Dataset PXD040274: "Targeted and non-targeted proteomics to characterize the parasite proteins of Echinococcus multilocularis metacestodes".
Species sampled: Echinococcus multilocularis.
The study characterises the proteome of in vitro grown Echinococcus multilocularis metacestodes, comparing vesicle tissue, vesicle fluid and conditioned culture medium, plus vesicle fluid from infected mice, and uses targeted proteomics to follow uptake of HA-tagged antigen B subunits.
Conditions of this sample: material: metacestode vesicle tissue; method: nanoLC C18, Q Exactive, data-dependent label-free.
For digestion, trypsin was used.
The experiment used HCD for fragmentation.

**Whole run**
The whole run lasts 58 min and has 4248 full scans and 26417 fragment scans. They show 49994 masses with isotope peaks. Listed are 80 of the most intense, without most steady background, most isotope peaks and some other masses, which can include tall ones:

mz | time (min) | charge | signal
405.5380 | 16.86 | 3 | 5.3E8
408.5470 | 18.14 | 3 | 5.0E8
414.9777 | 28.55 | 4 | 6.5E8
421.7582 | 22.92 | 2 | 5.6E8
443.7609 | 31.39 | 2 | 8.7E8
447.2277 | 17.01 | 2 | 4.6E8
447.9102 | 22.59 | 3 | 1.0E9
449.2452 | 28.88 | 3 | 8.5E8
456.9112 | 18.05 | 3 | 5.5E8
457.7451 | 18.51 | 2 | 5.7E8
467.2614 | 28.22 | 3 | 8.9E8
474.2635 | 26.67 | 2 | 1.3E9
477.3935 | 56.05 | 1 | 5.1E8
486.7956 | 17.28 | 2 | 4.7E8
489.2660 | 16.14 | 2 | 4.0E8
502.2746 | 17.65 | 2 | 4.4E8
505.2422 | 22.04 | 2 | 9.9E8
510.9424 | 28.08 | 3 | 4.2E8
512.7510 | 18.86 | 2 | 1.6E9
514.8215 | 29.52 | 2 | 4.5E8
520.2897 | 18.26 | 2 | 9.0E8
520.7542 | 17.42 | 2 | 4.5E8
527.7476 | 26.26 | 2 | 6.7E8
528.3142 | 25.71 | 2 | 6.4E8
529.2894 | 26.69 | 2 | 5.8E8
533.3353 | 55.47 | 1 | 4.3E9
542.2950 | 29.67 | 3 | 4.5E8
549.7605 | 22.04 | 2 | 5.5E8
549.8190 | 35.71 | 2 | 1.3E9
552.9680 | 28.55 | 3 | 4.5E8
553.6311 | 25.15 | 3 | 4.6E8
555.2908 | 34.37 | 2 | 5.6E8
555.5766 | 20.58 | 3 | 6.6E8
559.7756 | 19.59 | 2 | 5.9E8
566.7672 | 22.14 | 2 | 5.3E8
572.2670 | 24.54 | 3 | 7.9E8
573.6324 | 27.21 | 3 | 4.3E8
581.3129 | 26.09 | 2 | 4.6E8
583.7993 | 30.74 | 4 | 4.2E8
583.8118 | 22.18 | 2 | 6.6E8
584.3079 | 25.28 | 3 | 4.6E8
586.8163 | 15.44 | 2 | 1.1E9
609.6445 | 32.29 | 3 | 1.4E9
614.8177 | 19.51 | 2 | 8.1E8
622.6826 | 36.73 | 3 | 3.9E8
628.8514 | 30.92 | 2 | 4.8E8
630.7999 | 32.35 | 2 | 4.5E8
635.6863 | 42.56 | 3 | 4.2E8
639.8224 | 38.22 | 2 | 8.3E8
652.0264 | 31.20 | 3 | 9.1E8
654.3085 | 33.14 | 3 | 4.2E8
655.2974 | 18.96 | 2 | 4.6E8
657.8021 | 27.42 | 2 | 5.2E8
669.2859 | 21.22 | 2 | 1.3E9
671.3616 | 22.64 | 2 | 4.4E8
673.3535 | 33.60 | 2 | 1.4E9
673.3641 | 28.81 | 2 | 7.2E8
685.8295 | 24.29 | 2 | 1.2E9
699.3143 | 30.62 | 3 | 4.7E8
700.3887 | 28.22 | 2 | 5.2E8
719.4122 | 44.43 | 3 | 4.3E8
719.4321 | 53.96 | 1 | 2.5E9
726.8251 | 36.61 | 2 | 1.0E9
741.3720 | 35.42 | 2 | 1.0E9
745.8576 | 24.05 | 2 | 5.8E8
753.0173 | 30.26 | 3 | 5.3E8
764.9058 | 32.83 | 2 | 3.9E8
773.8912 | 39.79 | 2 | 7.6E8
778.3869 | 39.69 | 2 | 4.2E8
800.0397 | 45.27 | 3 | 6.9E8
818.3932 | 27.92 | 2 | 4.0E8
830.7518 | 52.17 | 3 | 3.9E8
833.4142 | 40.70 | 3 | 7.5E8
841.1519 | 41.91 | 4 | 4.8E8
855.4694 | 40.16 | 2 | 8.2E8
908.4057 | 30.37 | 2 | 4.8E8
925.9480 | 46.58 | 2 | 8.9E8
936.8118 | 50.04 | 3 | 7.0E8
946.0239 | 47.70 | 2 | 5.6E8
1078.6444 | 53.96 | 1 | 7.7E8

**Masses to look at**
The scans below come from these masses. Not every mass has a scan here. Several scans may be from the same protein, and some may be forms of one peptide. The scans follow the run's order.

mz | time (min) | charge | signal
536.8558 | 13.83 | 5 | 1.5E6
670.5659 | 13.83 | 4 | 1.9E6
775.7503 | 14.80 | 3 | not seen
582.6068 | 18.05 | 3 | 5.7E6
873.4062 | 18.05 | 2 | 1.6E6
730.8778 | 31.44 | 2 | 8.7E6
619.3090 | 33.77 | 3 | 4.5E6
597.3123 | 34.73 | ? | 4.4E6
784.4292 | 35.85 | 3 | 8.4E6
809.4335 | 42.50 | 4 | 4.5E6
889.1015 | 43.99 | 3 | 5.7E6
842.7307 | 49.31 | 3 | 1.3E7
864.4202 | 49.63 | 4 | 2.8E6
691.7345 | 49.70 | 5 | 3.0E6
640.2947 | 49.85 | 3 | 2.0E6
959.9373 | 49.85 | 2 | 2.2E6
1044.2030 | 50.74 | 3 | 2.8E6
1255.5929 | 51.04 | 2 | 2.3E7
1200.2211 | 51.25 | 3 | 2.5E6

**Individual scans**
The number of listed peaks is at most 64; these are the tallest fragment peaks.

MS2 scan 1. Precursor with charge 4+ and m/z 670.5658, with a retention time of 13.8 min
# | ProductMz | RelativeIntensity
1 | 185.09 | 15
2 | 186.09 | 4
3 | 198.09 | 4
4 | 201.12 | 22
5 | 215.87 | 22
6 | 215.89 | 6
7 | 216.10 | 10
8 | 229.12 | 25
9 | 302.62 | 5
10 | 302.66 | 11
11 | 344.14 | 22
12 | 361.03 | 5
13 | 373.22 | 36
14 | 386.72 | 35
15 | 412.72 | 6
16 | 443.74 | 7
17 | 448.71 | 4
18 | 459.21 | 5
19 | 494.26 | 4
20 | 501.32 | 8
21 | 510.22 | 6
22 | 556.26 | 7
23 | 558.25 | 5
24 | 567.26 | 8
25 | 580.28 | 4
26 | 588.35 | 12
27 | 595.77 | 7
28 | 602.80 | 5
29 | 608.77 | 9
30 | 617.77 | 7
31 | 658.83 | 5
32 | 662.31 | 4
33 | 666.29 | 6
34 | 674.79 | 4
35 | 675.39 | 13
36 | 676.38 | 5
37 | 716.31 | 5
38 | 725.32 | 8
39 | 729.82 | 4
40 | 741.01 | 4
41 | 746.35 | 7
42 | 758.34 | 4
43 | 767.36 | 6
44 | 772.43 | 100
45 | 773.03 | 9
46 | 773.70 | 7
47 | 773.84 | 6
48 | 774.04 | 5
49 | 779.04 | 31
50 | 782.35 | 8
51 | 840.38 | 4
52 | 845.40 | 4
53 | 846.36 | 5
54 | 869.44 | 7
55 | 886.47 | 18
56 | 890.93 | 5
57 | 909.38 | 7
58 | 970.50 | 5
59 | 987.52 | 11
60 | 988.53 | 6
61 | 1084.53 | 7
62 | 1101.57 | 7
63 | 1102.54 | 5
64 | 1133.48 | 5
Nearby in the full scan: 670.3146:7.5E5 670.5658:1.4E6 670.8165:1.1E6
Peptide: LDDPPSHHTSTSSNTNTNPSSKPTR selected as M+1 - 85%
Identified fragments: 772.43 (y7), 373.22 (y3), 386.72 (y7++), 779.04 (y22+++), 229.12 (b2), 201.12 (a2), 344.14 (b3), 886.47 (y8), 185.09 (internal PS), 588.35 (y5), 987.52 (y9), 216.10 (internal NT), 501.32 (y4), 1101.57 (y10), 556.26 (internal PPSHH), 1084.53 (y10-NH3), 443.74 (y8++), 658.83 (y12++), 459.21 (internal PSHH), 970.50 (y9-NH3), 846.36 (b16++), 729.82 (b14-H2O++), 198.09 (internal NT-H2O), 494.26 (y9++)

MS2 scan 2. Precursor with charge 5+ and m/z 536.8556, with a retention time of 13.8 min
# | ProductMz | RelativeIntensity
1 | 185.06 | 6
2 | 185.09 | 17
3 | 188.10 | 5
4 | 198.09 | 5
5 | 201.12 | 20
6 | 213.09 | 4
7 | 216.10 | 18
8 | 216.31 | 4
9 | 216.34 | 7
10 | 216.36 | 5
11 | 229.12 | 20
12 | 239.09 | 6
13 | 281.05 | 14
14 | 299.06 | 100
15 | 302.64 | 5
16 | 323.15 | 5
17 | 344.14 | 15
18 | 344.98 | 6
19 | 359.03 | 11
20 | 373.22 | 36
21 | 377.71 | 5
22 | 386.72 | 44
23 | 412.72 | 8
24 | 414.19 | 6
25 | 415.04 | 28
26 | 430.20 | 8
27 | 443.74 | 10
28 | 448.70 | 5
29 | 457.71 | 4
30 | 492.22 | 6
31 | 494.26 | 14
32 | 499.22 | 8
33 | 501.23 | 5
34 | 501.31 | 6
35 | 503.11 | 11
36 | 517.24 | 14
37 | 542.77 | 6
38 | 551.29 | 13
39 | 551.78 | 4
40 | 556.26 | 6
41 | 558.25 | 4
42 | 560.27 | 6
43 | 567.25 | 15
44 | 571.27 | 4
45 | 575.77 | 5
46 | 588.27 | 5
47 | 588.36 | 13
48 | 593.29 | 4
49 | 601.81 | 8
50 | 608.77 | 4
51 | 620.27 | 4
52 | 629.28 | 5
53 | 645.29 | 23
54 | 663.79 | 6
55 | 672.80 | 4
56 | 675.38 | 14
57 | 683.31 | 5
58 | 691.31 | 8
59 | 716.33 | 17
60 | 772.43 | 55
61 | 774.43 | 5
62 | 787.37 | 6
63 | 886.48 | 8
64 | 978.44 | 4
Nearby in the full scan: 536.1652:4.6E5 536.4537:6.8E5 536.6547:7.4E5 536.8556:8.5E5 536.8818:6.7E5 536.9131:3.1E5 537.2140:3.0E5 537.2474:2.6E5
Peptide: LDDPPSHHTSTSSNTNTNPSSKPTR selected as M+2 - 90%
Identified fragments: 772.43 (y7), 386.72 (y7++), 373.22 (y3), 201.12 (a2), 229.12 (b2), 344.14 (b3), 675.38 (y6), 494.26 (y9++), 551.29 (y10++), 443.74 (y8++), 601.81 (y11++), 886.48 (y8), 501.31 (y4), 542.77 (y10-NH3++), 560.27 (y16+++), 556.26 (internal PPSHH), 629.28 (b12-H2O++), 377.71 (y7-H2O++), 593.29 (y11-NH3++), 672.80 (b13-H2O++)

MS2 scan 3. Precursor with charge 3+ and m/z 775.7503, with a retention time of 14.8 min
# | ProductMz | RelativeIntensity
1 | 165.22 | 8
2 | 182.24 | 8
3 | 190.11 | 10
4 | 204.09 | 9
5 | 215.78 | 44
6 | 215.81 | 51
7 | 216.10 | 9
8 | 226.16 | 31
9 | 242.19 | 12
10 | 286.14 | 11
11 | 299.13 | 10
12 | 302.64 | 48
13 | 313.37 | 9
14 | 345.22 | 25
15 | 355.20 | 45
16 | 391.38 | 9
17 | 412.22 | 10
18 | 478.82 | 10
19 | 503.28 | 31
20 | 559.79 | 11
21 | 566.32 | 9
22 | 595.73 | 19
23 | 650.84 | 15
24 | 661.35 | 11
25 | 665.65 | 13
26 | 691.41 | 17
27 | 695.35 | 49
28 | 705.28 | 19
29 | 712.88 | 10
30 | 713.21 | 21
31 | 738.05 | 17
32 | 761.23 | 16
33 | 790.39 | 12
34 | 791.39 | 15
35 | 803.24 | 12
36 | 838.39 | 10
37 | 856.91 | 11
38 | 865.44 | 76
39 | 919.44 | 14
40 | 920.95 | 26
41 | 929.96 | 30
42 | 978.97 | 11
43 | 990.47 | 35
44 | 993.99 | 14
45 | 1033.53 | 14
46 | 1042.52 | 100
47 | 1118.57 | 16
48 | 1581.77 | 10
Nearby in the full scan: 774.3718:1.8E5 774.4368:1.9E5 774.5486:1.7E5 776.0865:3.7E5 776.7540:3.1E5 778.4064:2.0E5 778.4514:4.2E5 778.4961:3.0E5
Peptide: no reliable match

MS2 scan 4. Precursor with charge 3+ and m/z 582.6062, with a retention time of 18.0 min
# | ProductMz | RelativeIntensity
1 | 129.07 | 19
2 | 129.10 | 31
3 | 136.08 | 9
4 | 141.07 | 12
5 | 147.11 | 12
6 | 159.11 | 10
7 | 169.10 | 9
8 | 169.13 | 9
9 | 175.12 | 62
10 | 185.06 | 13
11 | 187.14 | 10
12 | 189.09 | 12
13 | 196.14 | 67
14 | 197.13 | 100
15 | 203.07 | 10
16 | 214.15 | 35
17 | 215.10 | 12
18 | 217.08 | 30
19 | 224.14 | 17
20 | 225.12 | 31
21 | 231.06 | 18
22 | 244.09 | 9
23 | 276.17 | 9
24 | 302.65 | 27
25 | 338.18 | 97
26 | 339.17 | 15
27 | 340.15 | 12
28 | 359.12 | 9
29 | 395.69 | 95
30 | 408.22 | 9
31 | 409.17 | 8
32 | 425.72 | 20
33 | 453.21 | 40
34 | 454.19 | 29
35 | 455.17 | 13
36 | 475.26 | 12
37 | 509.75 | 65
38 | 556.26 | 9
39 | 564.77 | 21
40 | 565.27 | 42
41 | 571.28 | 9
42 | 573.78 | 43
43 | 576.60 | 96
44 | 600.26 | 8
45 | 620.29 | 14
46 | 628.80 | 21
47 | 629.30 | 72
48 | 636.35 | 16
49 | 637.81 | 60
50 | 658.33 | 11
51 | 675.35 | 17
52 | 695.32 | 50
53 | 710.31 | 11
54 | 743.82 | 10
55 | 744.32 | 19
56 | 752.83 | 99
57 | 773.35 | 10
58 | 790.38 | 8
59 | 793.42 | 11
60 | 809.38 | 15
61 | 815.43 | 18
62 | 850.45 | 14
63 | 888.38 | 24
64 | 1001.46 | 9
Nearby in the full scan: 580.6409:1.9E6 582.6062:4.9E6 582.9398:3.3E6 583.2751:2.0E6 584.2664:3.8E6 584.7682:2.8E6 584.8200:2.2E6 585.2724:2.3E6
Peptide: QLDDQQLDDSQRER - 99%
Identified fragments: 752.83 (y12++), 338.18 (y5++), 576.60 (p-H2O+++), 395.69 (y6++), 629.30 (y10-NH3++), 509.75 (y8++), 175.12 (y1), 637.81 (y10++), 695.32 (y11++), 573.78 (y9++), 565.27 (y9-NH3++), 453.21 (y7++), 214.15 (a2), 225.12 (b2-NH3), 454.19 (b4-H2O), 888.38 (y7-NH3), 628.80 (y10-H2O++), 564.77 (y9-H2O++), 744.32 (y12-NH3++), 231.06 (internal DD), 224.14 (b2-H2O), 675.35 (y5), 809.38 (y13++), 339.17 (b3-H2O), 185.06 (internal DS-H2O), 455.17 (b4-NH3), 340.15 (b3-NH3), 710.31 (b6-H2O), 658.33 (y5-NH3), 743.82 (y12-H2O++), 773.35 (y6-NH3), 203.07 (internal DS), 244.09 (internal DQ), 1001.46 (y8-NH3), 359.12 (internal DDQ), 790.38 (y6), 600.26 (b5)

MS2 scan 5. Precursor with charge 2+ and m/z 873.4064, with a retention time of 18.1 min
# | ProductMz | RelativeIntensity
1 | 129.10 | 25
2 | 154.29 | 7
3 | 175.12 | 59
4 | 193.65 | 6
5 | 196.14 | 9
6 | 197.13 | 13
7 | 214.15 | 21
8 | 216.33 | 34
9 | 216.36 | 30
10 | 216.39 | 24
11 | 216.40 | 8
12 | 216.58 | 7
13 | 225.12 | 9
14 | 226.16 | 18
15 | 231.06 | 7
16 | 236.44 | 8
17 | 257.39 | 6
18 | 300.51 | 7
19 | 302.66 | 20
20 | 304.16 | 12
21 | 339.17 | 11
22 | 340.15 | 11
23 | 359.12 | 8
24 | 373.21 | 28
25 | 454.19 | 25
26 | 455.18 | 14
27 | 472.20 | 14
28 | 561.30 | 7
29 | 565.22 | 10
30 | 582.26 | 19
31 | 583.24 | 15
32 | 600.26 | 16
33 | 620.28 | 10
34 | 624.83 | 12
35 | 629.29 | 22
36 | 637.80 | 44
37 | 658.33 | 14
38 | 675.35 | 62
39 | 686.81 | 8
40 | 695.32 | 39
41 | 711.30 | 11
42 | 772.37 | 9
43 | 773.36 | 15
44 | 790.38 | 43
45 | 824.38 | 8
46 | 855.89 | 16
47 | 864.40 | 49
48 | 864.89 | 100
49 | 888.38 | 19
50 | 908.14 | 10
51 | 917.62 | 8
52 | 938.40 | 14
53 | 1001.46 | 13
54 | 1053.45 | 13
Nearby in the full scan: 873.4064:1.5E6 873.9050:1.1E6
Same neutral mass as scan 4, at another charge and at about the same time. Shared peaks include scan 4's b5, y1, y5, y6, y10++ and y11++.
Peptide: QLDDQQLDDSQRER - 99%
Identified fragments: 864.89 (p-NH3++), 675.35 (y5), 175.12 (y1), 864.40 (p-H2O++), 637.80 (y10++), 790.38 (y6), 695.32 (y11++), 454.19 (b4-H2O), 629.29 (y10-NH3++), 214.15 (a2), 582.26 (b5-H2O), 888.38 (y7-NH3), 600.26 (b5), 583.24 (b5-NH3), 773.36 (y6-NH3), 658.33 (y5-NH3), 472.20 (b4), 455.18 (b4-NH3), 1053.45 (b9-H2O), 1001.46 (y8-NH3), 304.16 (y2), 340.15 (b3-NH3), 339.17 (b3-H2O), 772.37 (y6-H2O), 225.12 (b2-NH3), 686.81 (y11-NH3++), 824.38 (b7-NH3), 231.06 (internal DD)

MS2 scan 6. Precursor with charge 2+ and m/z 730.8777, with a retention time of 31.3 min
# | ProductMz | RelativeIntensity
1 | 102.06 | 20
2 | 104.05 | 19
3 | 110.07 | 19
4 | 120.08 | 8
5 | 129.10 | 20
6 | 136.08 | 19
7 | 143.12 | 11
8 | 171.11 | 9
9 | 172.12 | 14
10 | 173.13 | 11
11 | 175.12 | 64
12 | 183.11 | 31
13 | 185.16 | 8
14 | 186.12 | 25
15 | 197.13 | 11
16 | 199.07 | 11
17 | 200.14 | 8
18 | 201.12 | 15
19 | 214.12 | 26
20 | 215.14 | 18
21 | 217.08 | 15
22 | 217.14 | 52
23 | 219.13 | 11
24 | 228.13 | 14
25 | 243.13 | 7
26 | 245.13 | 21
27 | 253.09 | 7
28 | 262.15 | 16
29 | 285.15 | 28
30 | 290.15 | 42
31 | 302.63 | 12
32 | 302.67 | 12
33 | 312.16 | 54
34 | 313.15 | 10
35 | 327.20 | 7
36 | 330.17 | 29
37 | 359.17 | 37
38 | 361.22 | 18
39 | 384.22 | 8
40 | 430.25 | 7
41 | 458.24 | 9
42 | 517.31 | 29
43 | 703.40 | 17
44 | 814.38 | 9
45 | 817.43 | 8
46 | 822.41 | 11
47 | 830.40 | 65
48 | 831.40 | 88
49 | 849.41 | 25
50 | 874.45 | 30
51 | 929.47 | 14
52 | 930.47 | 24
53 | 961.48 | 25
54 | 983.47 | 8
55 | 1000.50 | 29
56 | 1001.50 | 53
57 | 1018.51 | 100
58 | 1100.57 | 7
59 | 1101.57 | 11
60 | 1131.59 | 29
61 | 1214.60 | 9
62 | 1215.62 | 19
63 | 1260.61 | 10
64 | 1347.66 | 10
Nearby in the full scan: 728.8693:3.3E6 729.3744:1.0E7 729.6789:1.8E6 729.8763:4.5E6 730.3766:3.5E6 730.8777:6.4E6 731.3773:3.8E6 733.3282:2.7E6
Peptide: ISELGSGNWGVVSR - 99%
Identified fragments: 1018.51 (y10), 175.12 (y1), 312.16 (b3-H2O), 183.11 (b2-H2O), 874.45 (y8), 517.31 (y5), 1131.59 (y11), 1000.50 (y10-H2O), 330.17 (b3), 961.48 (y9), 102.06 (E immonium), 361.22 (y3), 703.40 (y6), 262.15 (y2), 201.12 (b2), 173.13 (a2), 1347.66 (y13), 817.43 (y7)
Apparently also in the isolation window: MINVAVPNTIDDR [z=2] - 245.13 (b2), 290.15 (y2), 359.17 (b3), 458.24 (b4), 830.40 (y7), 929.47 (y8)

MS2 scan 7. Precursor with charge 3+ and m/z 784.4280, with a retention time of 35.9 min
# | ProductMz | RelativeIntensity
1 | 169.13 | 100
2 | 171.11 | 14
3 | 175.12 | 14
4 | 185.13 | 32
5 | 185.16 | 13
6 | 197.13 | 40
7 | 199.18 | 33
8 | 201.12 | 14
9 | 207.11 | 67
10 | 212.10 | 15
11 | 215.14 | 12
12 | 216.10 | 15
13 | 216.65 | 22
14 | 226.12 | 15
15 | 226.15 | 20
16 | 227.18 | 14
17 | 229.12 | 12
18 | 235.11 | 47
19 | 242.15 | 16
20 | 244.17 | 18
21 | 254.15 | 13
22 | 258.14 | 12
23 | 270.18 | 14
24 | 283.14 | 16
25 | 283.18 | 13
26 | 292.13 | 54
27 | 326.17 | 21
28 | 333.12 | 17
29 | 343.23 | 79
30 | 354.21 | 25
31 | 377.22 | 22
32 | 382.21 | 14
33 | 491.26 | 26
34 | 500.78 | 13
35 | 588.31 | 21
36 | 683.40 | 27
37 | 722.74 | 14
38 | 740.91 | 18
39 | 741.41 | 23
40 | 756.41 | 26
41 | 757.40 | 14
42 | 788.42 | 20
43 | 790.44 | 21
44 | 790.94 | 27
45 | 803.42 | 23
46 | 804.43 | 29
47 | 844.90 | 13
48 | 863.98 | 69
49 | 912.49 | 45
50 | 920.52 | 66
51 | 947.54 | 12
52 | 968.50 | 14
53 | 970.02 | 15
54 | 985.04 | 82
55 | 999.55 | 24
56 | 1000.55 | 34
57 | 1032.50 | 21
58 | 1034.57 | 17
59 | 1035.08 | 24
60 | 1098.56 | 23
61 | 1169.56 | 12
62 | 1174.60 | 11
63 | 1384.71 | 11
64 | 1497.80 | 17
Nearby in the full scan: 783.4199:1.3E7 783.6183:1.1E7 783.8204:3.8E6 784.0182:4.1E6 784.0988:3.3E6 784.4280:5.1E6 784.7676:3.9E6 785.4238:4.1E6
Peptide: none found

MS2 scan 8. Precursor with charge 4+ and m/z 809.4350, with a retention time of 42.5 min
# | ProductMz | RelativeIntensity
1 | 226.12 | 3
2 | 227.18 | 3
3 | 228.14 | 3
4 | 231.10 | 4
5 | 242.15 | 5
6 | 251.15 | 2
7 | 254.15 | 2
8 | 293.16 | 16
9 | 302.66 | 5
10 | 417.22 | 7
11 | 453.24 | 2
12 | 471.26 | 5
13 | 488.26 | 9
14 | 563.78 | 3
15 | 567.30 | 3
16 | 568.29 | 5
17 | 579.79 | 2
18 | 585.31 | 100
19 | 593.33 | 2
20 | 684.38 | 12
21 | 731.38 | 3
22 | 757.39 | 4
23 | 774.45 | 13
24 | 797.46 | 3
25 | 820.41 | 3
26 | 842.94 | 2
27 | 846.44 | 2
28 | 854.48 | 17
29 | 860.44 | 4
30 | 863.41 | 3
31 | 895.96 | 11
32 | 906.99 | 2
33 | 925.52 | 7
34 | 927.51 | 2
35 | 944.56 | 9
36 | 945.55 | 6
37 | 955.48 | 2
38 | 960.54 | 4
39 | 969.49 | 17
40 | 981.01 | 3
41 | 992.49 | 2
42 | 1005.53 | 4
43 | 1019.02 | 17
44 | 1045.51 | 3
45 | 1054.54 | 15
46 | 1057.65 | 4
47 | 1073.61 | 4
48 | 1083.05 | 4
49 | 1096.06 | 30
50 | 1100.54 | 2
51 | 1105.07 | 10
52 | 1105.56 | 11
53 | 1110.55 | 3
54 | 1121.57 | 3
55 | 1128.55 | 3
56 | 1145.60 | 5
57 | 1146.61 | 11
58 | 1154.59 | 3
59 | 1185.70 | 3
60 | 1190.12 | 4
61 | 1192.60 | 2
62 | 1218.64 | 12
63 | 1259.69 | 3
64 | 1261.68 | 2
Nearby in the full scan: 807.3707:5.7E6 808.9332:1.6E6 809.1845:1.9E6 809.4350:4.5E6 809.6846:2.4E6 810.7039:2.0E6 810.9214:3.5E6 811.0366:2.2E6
Peptide: TESVERPSLEVLQNHAFVATVAGLVPAGANR selected as M+2 - 99%
Identified fragments: 585.31 (y6), 1096.06 (b20-H2O++), 1019.02 (b18++), 969.49 (b17++), 854.48 (y9), 293.16 (y6++), 1054.54 (b19++), 684.38 (y7), 1218.64 (b23++), 895.96 (b16++), 1105.07 (b20++), 488.26 (y5), 417.22 (y4), 925.52 (y10), 568.29 (y6-NH3), 1145.60 (b21-H2O++), 242.15 (internal LQ), 860.44 (b15++), 1190.12 (b22++), 231.10 (b2), 226.12 (internal PAG), 797.46 (y8), 1110.55 (b10-H2O), 1128.55 (b10), 1154.59 (b21++), 228.14 (internal VAG)

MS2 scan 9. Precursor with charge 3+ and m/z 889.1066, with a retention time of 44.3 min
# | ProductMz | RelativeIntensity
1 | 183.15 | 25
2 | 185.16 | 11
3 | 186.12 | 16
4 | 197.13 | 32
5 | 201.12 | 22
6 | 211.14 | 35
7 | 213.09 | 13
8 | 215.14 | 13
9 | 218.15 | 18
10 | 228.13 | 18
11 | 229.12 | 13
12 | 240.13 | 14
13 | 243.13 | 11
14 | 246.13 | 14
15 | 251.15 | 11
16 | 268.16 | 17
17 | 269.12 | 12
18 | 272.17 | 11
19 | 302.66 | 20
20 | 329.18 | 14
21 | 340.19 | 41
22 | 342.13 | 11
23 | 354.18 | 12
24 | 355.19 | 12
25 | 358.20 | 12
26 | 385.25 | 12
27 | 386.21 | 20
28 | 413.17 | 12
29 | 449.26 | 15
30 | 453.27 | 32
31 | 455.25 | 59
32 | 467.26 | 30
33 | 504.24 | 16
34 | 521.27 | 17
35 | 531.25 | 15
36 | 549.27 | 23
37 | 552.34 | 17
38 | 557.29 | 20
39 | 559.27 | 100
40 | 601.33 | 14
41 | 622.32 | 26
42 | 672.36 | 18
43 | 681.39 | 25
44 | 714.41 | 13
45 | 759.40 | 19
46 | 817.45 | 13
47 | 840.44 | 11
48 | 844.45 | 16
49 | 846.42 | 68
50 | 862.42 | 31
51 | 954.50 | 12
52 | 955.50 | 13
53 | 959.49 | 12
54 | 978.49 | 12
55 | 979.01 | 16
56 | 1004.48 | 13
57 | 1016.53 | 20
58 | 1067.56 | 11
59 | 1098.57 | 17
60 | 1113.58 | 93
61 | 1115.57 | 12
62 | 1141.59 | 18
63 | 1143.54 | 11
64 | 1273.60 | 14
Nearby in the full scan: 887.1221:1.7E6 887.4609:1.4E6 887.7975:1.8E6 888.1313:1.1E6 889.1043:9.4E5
Peptide: no peptide assigned

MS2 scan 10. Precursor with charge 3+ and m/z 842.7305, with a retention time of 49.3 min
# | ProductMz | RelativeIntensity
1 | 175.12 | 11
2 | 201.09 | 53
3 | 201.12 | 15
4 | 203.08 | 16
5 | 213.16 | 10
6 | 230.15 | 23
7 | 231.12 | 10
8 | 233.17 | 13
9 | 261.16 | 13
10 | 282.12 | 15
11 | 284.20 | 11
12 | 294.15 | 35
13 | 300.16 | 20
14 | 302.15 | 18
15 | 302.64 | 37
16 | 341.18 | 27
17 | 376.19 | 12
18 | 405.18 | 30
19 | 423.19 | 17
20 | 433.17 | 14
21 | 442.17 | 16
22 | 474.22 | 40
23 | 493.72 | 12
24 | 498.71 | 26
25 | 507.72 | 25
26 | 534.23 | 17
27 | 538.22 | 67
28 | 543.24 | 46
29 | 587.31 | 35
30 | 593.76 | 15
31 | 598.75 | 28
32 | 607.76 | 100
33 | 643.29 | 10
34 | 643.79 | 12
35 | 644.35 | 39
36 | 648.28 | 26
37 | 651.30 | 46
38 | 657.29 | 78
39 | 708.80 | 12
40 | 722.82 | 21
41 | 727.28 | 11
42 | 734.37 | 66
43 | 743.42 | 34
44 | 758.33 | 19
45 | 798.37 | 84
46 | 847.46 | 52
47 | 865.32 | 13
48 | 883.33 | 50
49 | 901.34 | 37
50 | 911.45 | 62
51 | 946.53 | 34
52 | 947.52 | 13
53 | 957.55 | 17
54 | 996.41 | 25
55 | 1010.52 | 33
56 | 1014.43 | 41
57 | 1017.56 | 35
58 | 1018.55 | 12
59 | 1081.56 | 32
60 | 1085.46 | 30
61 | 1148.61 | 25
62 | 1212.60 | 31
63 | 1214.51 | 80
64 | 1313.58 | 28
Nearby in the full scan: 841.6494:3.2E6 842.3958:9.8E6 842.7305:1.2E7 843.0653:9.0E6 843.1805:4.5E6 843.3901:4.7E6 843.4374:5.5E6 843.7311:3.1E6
Peptide: SGHPTSC[Carbamidomethyl]SSIAEVMAVLFLDEM[Oxidation]K selected as M+1 - 99%
Identified fragments: 607.76 (b12++), 798.37 (y6), 1214.51 (b12), 657.29 (b13++), 538.22 (y4), 734.37 (y6-CH4SO), 911.45 (y7), 201.09 (internal AE), 847.46 (y7-CH4SO), 883.33 (b9-H2O), 651.30 (y5), 543.24 (b11++), 1014.43 (b10), 474.22 (y4-CH4SO), 901.34 (b9), 294.15 (y2), 1017.56 (y9-CH4SO), 587.31 (y5-CH4SO), 946.53 (y8-CH4SO), 1010.52 (y8), 1081.56 (y9), 1212.60 (y10), 1085.46 (b11), 405.18 (y3-H2O), 598.75 (b12-H2O++), 1313.58 (b13), 498.71 (b10-H2O++), 648.28 (b13-H2O++), 996.41 (b10-H2O), 507.72 (b10++), 230.15 (y2-CH4SO), 722.82 (b14++), 300.16 (internal AEV), 758.33 (b15++), 302.15 (internal VMA), 534.23 (b11-H2O++), 423.19 (y3), 442.17 (b9-H2O++), 203.08 (internal MA), 201.12 (internal SI), 282.12 (b3), 233.17 (internal LF-CO), 261.16 (internal LF), 376.19 (internal FLD), 727.28 (b7), 284.20 (internal AVL), 231.12 (internal VM), 213.16 (internal VL)

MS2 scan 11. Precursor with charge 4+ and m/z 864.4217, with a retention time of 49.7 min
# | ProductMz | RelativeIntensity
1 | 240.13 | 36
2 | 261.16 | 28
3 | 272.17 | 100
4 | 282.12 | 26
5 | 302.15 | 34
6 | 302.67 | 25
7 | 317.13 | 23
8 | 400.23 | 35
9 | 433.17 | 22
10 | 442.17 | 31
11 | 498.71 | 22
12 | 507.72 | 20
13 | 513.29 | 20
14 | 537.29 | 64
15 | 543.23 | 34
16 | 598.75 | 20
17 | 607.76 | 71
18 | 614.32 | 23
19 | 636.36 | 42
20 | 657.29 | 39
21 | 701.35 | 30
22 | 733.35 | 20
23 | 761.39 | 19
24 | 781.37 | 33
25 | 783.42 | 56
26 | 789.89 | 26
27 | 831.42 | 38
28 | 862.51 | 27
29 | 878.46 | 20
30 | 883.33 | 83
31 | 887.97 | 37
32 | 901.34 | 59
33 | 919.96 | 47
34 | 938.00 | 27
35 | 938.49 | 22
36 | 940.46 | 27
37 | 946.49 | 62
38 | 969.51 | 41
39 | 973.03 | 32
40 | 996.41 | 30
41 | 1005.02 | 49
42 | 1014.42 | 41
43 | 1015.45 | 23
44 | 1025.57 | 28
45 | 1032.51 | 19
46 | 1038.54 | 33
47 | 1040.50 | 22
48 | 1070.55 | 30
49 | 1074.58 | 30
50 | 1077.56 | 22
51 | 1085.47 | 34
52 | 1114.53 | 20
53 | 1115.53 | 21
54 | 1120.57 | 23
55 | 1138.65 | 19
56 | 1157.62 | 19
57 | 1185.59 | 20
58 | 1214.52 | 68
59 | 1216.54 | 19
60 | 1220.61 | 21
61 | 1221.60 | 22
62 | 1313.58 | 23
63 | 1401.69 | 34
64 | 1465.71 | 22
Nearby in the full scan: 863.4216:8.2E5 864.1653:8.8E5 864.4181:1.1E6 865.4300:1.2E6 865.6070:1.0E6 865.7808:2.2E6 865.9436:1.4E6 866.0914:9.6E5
Peptide: SGHPTSC[Carbamidomethyl]SSIAEVMAVLFLDEM[Oxidation]KYFVHQPR selected as M+2 - 99%
Identified fragments: 272.17 (y2), 883.33 (b9-H2O), 607.76 (b12++), 1214.52 (b12), 537.29 (y4), 946.49 (y7), 901.34 (b9), 783.42 (y6), 1005.02 (y16++), 919.96 (y14++), 636.36 (y5), 1014.42 (b10), 969.51 (y15++), 657.29 (b13++), 400.23 (y3), 1401.69 (y11-CH4SO), 302.15 (internal VMA), 543.23 (b11++), 1085.47 (b11), 781.37 (y12-NH3++), 1038.54 (y17-CH4SO++), 973.03 (y16-CH4SO++), 442.17 (b9-H2O++), 1074.58 (y8), 701.35 (y11-CH4SO++), 1070.55 (y17++), 996.41 (b10-H2O), 261.16 (internal LF), 282.12 (b3), 789.89 (y12++), 1313.58 (b13), 1465.71 (y11), 498.71 (b10-H2O++), 1221.60 (y9), 598.75 (b12-H2O++), 733.35 (y11++), 507.72 (b10++), 1157.62 (y9-CH4SO)

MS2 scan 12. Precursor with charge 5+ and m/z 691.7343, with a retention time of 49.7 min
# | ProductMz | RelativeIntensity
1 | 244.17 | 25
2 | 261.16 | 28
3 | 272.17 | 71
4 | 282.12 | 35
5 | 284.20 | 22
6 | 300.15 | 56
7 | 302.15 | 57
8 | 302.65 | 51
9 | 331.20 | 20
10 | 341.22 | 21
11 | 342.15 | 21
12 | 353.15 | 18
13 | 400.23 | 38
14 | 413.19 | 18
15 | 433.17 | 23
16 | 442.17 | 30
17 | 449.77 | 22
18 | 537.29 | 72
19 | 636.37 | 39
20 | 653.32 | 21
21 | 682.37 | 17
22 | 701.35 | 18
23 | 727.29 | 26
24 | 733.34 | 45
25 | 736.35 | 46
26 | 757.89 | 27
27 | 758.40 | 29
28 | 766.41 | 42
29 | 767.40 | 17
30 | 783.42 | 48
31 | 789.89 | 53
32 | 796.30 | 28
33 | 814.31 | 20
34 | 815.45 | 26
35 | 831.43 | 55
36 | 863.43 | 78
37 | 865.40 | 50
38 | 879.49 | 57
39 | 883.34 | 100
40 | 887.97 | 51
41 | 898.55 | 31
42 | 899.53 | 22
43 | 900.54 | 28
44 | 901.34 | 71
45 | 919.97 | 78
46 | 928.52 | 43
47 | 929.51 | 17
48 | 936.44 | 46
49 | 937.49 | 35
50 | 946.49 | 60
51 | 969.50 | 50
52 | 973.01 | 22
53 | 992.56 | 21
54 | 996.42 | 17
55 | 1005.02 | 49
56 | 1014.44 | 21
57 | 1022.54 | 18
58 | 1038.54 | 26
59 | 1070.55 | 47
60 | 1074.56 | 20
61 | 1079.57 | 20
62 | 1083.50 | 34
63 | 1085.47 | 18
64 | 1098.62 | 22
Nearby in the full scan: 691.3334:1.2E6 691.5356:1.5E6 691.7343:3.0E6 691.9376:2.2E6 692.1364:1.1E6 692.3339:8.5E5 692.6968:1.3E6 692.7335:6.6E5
Peptide: SGHPTSC[Carbamidomethyl]SSIAEVMAVLFLDEM[Oxidation]KYFVHQPR selected as M+2 - 99%
Identified fragments: 883.34 (b9-H2O), 919.97 (y14++), 863.43 (y13++), 537.29 (y4), 901.34 (b9), 272.17 (y2), 946.49 (y7), 302.15 (internal VMA), 300.15 (internal AEV), 831.43 (y13-CH4SO++), 789.89 (y12++), 887.97 (y14-CH4SO++), 969.50 (y15++), 1005.02 (y16++), 783.42 (y6), 1070.55 (y17++), 733.34 (y11++), 766.41 (y6-NH3), 636.37 (y5), 400.23 (y3), 282.12 (b3), 442.17 (b9-H2O++), 758.40 (y12-CH4SO++ 13C), 796.30 (b8-H2O), 261.16 (internal LF), 757.89 (y12-CH4SO++), 1038.54 (y17-CH4SO++), 727.29 (b7), 284.20 (internal AVL), 973.01 (y16-CH4SO++), 1014.44 (b10), 814.31 (b8), 1085.47 (b11), 701.35 (y11-CH4SO++), 996.42 (b10-H2O)

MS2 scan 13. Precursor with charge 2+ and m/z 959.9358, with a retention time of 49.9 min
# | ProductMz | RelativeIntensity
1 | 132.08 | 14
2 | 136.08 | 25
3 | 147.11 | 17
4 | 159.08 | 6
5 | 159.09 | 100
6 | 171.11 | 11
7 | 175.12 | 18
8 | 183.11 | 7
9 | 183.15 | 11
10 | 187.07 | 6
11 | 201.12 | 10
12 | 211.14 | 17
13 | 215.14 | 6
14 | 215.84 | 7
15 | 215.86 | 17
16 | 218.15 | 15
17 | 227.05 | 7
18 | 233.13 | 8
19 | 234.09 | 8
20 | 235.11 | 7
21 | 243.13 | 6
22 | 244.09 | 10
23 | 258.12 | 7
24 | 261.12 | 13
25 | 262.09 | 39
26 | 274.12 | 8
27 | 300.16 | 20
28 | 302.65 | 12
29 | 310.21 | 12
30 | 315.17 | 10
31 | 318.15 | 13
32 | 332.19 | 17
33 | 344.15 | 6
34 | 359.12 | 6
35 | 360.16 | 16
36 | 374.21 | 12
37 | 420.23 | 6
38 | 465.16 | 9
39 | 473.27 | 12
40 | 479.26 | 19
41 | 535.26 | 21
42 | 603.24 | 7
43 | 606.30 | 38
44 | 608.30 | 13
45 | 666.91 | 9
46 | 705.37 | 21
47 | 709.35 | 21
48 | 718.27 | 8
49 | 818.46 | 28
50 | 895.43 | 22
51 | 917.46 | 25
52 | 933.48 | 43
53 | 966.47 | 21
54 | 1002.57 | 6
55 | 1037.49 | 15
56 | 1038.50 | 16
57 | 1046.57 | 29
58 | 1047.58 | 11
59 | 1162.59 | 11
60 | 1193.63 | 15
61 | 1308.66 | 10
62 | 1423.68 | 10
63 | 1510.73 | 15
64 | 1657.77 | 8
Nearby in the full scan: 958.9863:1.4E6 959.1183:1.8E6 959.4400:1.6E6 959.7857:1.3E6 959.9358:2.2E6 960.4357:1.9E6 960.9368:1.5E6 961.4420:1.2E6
Peptide: TC[Carbamidomethyl]FSDDFIDLVASC[Carbamidomethyl]LR - 99%
Identified fragments: 933.48 (y8), 262.09 (b2), 606.30 (y5), 1046.57 (y9), 818.46 (y7), 535.26 (y4), 705.37 (y6), 175.12 (y1), 1193.63 (y10), 1510.73 (y13), 1308.66 (y11), 1423.68 (y12), 465.16 (internal FSDD), 234.09 (a2), 1657.77 (y14)
Apparently also in the isolation window: IGELDDLC[Carbamidomethyl]LQLLDAMAK [z=2] - 147.11 (y1), 171.11 (b2), 218.15 (y2), 300.16 (b3), 420.23 (y4), 1002.57 (y9), 1162.59 (y10)

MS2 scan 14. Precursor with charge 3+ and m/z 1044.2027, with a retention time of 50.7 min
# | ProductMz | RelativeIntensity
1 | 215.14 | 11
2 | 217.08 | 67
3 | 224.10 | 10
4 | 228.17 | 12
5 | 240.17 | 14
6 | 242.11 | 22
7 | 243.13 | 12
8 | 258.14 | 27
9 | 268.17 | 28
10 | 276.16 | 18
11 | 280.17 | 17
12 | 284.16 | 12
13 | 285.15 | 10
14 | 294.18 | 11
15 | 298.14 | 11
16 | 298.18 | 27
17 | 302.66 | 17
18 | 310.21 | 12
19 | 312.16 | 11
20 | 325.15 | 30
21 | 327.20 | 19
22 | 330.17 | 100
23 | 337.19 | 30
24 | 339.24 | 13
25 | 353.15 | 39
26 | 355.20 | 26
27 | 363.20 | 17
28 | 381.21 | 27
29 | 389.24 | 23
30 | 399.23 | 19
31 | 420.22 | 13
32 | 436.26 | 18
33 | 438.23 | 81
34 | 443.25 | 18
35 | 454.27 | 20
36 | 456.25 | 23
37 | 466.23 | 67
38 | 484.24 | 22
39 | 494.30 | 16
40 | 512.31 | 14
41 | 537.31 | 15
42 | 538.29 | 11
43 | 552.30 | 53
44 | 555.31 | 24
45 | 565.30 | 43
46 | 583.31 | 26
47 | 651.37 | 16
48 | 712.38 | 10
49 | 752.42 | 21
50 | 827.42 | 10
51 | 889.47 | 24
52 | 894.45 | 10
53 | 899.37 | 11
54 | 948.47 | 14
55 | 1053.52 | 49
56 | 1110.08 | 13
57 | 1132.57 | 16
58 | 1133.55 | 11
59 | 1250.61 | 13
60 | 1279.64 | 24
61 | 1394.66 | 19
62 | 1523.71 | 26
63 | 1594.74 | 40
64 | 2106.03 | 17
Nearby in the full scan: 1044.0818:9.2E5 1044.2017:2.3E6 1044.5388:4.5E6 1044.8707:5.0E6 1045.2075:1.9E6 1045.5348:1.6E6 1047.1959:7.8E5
Peptide: ESGPLVSELLPLSTLAEDFNEHTVYLEK - 99%
Identified fragments: 330.17 (internal SEL), 466.23 (b5-H2O), 217.08 (b2), 552.30 (y4), 1053.52 (y18++), 565.30 (b6-H2O), 1594.74 (y13), 353.15 (b4-H2O), 268.17 (internal GPL), 298.18 (internal PLS), 258.14 (y2-H2O), 583.31 (b6), 355.20 (internal SGPL), 1523.71 (y12), 1279.64 (y10), 889.47 (y7), 555.31 (a6), 389.24 (y3), 456.25 (a5), 484.24 (b5), 242.11 (internal SGP), 752.42 (y6), 399.23 (internal PLST), 1394.66 (y11), 443.25 (internal SELL), 276.16 (y2), 2106.03 (y18), 280.17 (internal PLS-H2O), 651.37 (y5), 1132.57 (y9), 948.47 (y16++), 1110.08 (y19++), 243.13 (internal EL), 310.21 (internal PLV), 312.16 (internal SEL-H2O), 215.14 (internal TL), 224.10 (internal SGP-H2O), 894.45 (b9-H2O)

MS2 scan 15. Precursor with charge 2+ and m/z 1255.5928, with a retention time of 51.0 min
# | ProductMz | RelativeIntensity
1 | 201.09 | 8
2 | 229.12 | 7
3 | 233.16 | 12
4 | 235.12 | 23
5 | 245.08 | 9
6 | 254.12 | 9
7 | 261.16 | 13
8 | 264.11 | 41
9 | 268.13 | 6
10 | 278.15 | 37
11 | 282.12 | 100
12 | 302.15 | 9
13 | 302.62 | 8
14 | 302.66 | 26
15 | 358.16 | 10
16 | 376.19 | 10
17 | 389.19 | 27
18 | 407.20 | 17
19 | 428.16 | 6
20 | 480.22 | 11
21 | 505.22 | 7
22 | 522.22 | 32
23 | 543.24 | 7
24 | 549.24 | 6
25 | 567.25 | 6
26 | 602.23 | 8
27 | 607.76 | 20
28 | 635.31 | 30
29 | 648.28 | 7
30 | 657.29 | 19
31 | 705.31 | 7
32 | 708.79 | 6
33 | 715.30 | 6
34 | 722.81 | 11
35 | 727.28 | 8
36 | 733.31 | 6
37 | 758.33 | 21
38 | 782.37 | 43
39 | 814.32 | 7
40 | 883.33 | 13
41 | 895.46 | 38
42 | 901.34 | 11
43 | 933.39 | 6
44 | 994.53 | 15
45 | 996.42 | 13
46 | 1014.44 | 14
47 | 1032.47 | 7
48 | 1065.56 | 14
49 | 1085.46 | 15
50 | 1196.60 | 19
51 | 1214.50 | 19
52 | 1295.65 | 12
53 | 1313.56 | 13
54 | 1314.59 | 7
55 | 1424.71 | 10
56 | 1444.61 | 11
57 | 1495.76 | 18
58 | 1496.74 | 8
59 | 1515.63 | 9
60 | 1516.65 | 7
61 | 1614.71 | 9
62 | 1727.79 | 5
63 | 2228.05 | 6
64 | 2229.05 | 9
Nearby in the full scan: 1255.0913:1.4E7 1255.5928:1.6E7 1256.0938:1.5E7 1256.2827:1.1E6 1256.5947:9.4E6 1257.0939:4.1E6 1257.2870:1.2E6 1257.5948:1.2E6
Peptide: SGHPTSC[Carbamidomethyl]SSIAEVMAVLFLDEMK selected as M+1 - 99%
Identified fragments: 282.12 (b3), 782.37 (y6), 264.11 (b3-H2O), 895.46 (y7), 278.15 (y2), 522.22 (y4), 635.31 (y5), 389.19 (y3-H2O), 235.12 (internal HP), 758.33 (b15++), 607.76 (b12++), 1214.50 (b12), 1196.60 (y10), 657.29 (b13++), 1495.76 (y13), 407.20 (y3), 994.53 (y8), 1085.46 (b11), 1065.56 (y9), 1014.44 (b10), 261.16 (internal LF), 996.42 (b10-H2O), 883.33 (b9-H2O), 1313.56 (b13), 233.16 (internal LF-CO), 1295.65 (y11), 1444.61 (b14), 480.22 (b5), 901.34 (b9), 722.81 (b14++), 358.16 (internal LDE), 1424.71 (y12), 376.19 (internal FLD), 2229.05 (y20 13C), 245.08 (internal DE), 302.15 (internal VMA), 1614.71 (b16), 254.12 (a3), 1515.63 (b15), 727.28 (b7), 201.09 (internal AE), 229.12 (internal EV), 543.24 (b11++), 814.32 (b8), 648.28 (b13-H2O++), 549.24 (b6-H2O), 2228.05 (y20), 567.25 (b6), 1727.79 (b17)

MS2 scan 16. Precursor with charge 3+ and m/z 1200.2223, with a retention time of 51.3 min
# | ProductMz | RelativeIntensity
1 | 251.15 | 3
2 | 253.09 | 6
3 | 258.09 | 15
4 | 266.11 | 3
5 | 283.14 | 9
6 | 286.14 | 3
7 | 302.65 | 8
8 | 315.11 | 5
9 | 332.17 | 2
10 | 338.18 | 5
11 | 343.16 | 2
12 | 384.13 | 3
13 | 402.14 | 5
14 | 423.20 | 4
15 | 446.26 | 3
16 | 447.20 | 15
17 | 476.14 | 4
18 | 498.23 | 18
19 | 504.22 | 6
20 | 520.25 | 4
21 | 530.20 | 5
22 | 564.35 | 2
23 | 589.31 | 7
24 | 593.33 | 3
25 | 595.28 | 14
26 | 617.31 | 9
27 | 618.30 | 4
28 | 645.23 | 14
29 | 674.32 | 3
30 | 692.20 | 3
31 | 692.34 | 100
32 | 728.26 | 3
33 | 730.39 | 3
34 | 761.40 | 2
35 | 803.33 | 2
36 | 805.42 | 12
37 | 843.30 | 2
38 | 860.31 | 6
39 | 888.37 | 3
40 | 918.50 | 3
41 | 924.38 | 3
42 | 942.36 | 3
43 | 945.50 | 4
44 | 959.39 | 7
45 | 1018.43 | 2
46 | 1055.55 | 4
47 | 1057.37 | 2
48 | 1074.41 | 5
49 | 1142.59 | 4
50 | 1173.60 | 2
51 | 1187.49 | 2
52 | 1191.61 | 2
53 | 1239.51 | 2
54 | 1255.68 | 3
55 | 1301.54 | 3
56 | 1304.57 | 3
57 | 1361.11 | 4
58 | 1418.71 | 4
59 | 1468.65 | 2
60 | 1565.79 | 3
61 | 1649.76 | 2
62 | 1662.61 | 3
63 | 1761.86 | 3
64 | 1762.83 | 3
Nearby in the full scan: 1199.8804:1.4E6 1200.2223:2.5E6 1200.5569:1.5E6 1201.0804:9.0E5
Peptide: NAPC[Carbamidomethyl]GSQDTNVDLNMDDIAFYLSHILPPHDGIG selected as M+2 - 85%
Identified fragments: 692.34 (y7), 498.23 (y5), 447.20 (internal PPHD), 258.09 (internal PC[Carbamidomethyl]), 645.23 (internal PC[Carbamidomethyl]GSQD), 595.28 (y6), 805.42 (y8), 617.31 (internal PPHDGI), 283.14 (b3), 504.22 (internal PPHDG), 253.09 (internal HD), 315.11 (internal PC[Carbamidomethyl]G), 402.14 (internal PC[Carbamidomethyl]GS), 338.18 (internal LSH), 530.20 (internal PC[Carbamidomethyl]GSQ), 1142.59 (y11), 476.14 (internal NMDD), 423.20 (internal HDGI), 1055.55 (y10), 1255.68 (y12), 266.11 (b3-NH3), 1565.79 (y14), 286.14 (internal DGI), 918.50 (y9), 674.32 (y7-H2O), 251.15 (internal HI), 332.17 (internal PPH), 343.16 (y4-H2O)

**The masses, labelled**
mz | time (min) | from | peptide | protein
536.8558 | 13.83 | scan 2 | LDDPPSHHTSTSSNTNTNPSSKPTR selected as M+2 | mitogen-activated protein kinase kinase (A0A068Y6N7)
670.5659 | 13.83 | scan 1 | LDDPPSHHTSTSSNTNTNPSSKPTR selected as M+1 | mitogen-activated protein kinase kinase (A0A068Y6N7)
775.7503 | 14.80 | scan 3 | unassigned | -
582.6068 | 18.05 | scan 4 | QLDDQQLDDSQRER | mitogen-activated protein kinase kinase (A0A068Y6N7)
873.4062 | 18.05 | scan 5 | QLDDQQLDDSQRER | mitogen-activated protein kinase kinase (A0A068Y6N7)
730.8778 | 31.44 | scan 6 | ISELGSGNWGVVSR | mitogen-activated protein kinase kinase (A0A068Y6N7)
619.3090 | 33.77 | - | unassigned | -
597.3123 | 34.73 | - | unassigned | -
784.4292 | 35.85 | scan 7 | unassigned | -
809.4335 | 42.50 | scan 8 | TESVERPSLEVLQNHAFVATVAGLVPAGANR selected as M+2 | mitogen-activated protein kinase kinase (A0A068Y6N7)
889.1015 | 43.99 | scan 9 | unassigned | -
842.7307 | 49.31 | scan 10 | SGHPTSC[Carbamidomethyl]SSIAEVMAVLFLDEM[Oxidation]K selected as M+1 | transketolase (A0A077RCQ5)
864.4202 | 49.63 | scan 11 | SGHPTSC[Carbamidomethyl]SSIAEVMAVLFLDEM[Oxidation]KYFVHQPR selected as M+2 | transketolase (A0A077RCQ5)
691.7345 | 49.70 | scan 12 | SGHPTSC[Carbamidomethyl]SSIAEVMAVLFLDEM[Oxidation]KYFVHQPR selected as M+2 | transketolase (A0A077RCQ5)
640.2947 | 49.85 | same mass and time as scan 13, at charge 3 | TC[Carbamidomethyl]FSDDFIDLVASC[Carbamidomethyl]LR | mitogen-activated protein kinase kinase (A0A068Y6N7)
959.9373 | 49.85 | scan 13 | TC[Carbamidomethyl]FSDDFIDLVASC[Carbamidomethyl]LR | mitogen-activated protein kinase kinase (A0A068Y6N7)
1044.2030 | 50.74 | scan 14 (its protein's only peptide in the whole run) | ESGPLVSELLPLSTLAEDFNEHTVYLEK | Ubiquitin thioesterase (A0A068Y7E9) (rests on one peptide)
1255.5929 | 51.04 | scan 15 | SGHPTSC[Carbamidomethyl]SSIAEVMAVLFLDEMK selected as M+1 | transketolase (A0A077RCQ5)
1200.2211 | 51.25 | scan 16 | NAPC[Carbamidomethyl]GSQDTNVDLNMDDIAFYLSHILPPHDGIG selected as M+2 | mitogen-activated protein kinase kinase (A0A068Y6N7)

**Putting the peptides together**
- Scans 1, 2, 4, 5, 6, 8, 13 and 16: 6 peptides of mitogen-activated protein kinase kinase (EmuJ_000514400, A0A068Y6N7). These scans cover residues 60-84, 133-146, 168-181, 425-471 and 488-520 of its 520 residues.
- Scans 10, 11, 12 and 15: 2 peptides of transketolase (EmuJ_000103100, A0A077RCQ5). These scans cover residues 28-57 of its 625 residues.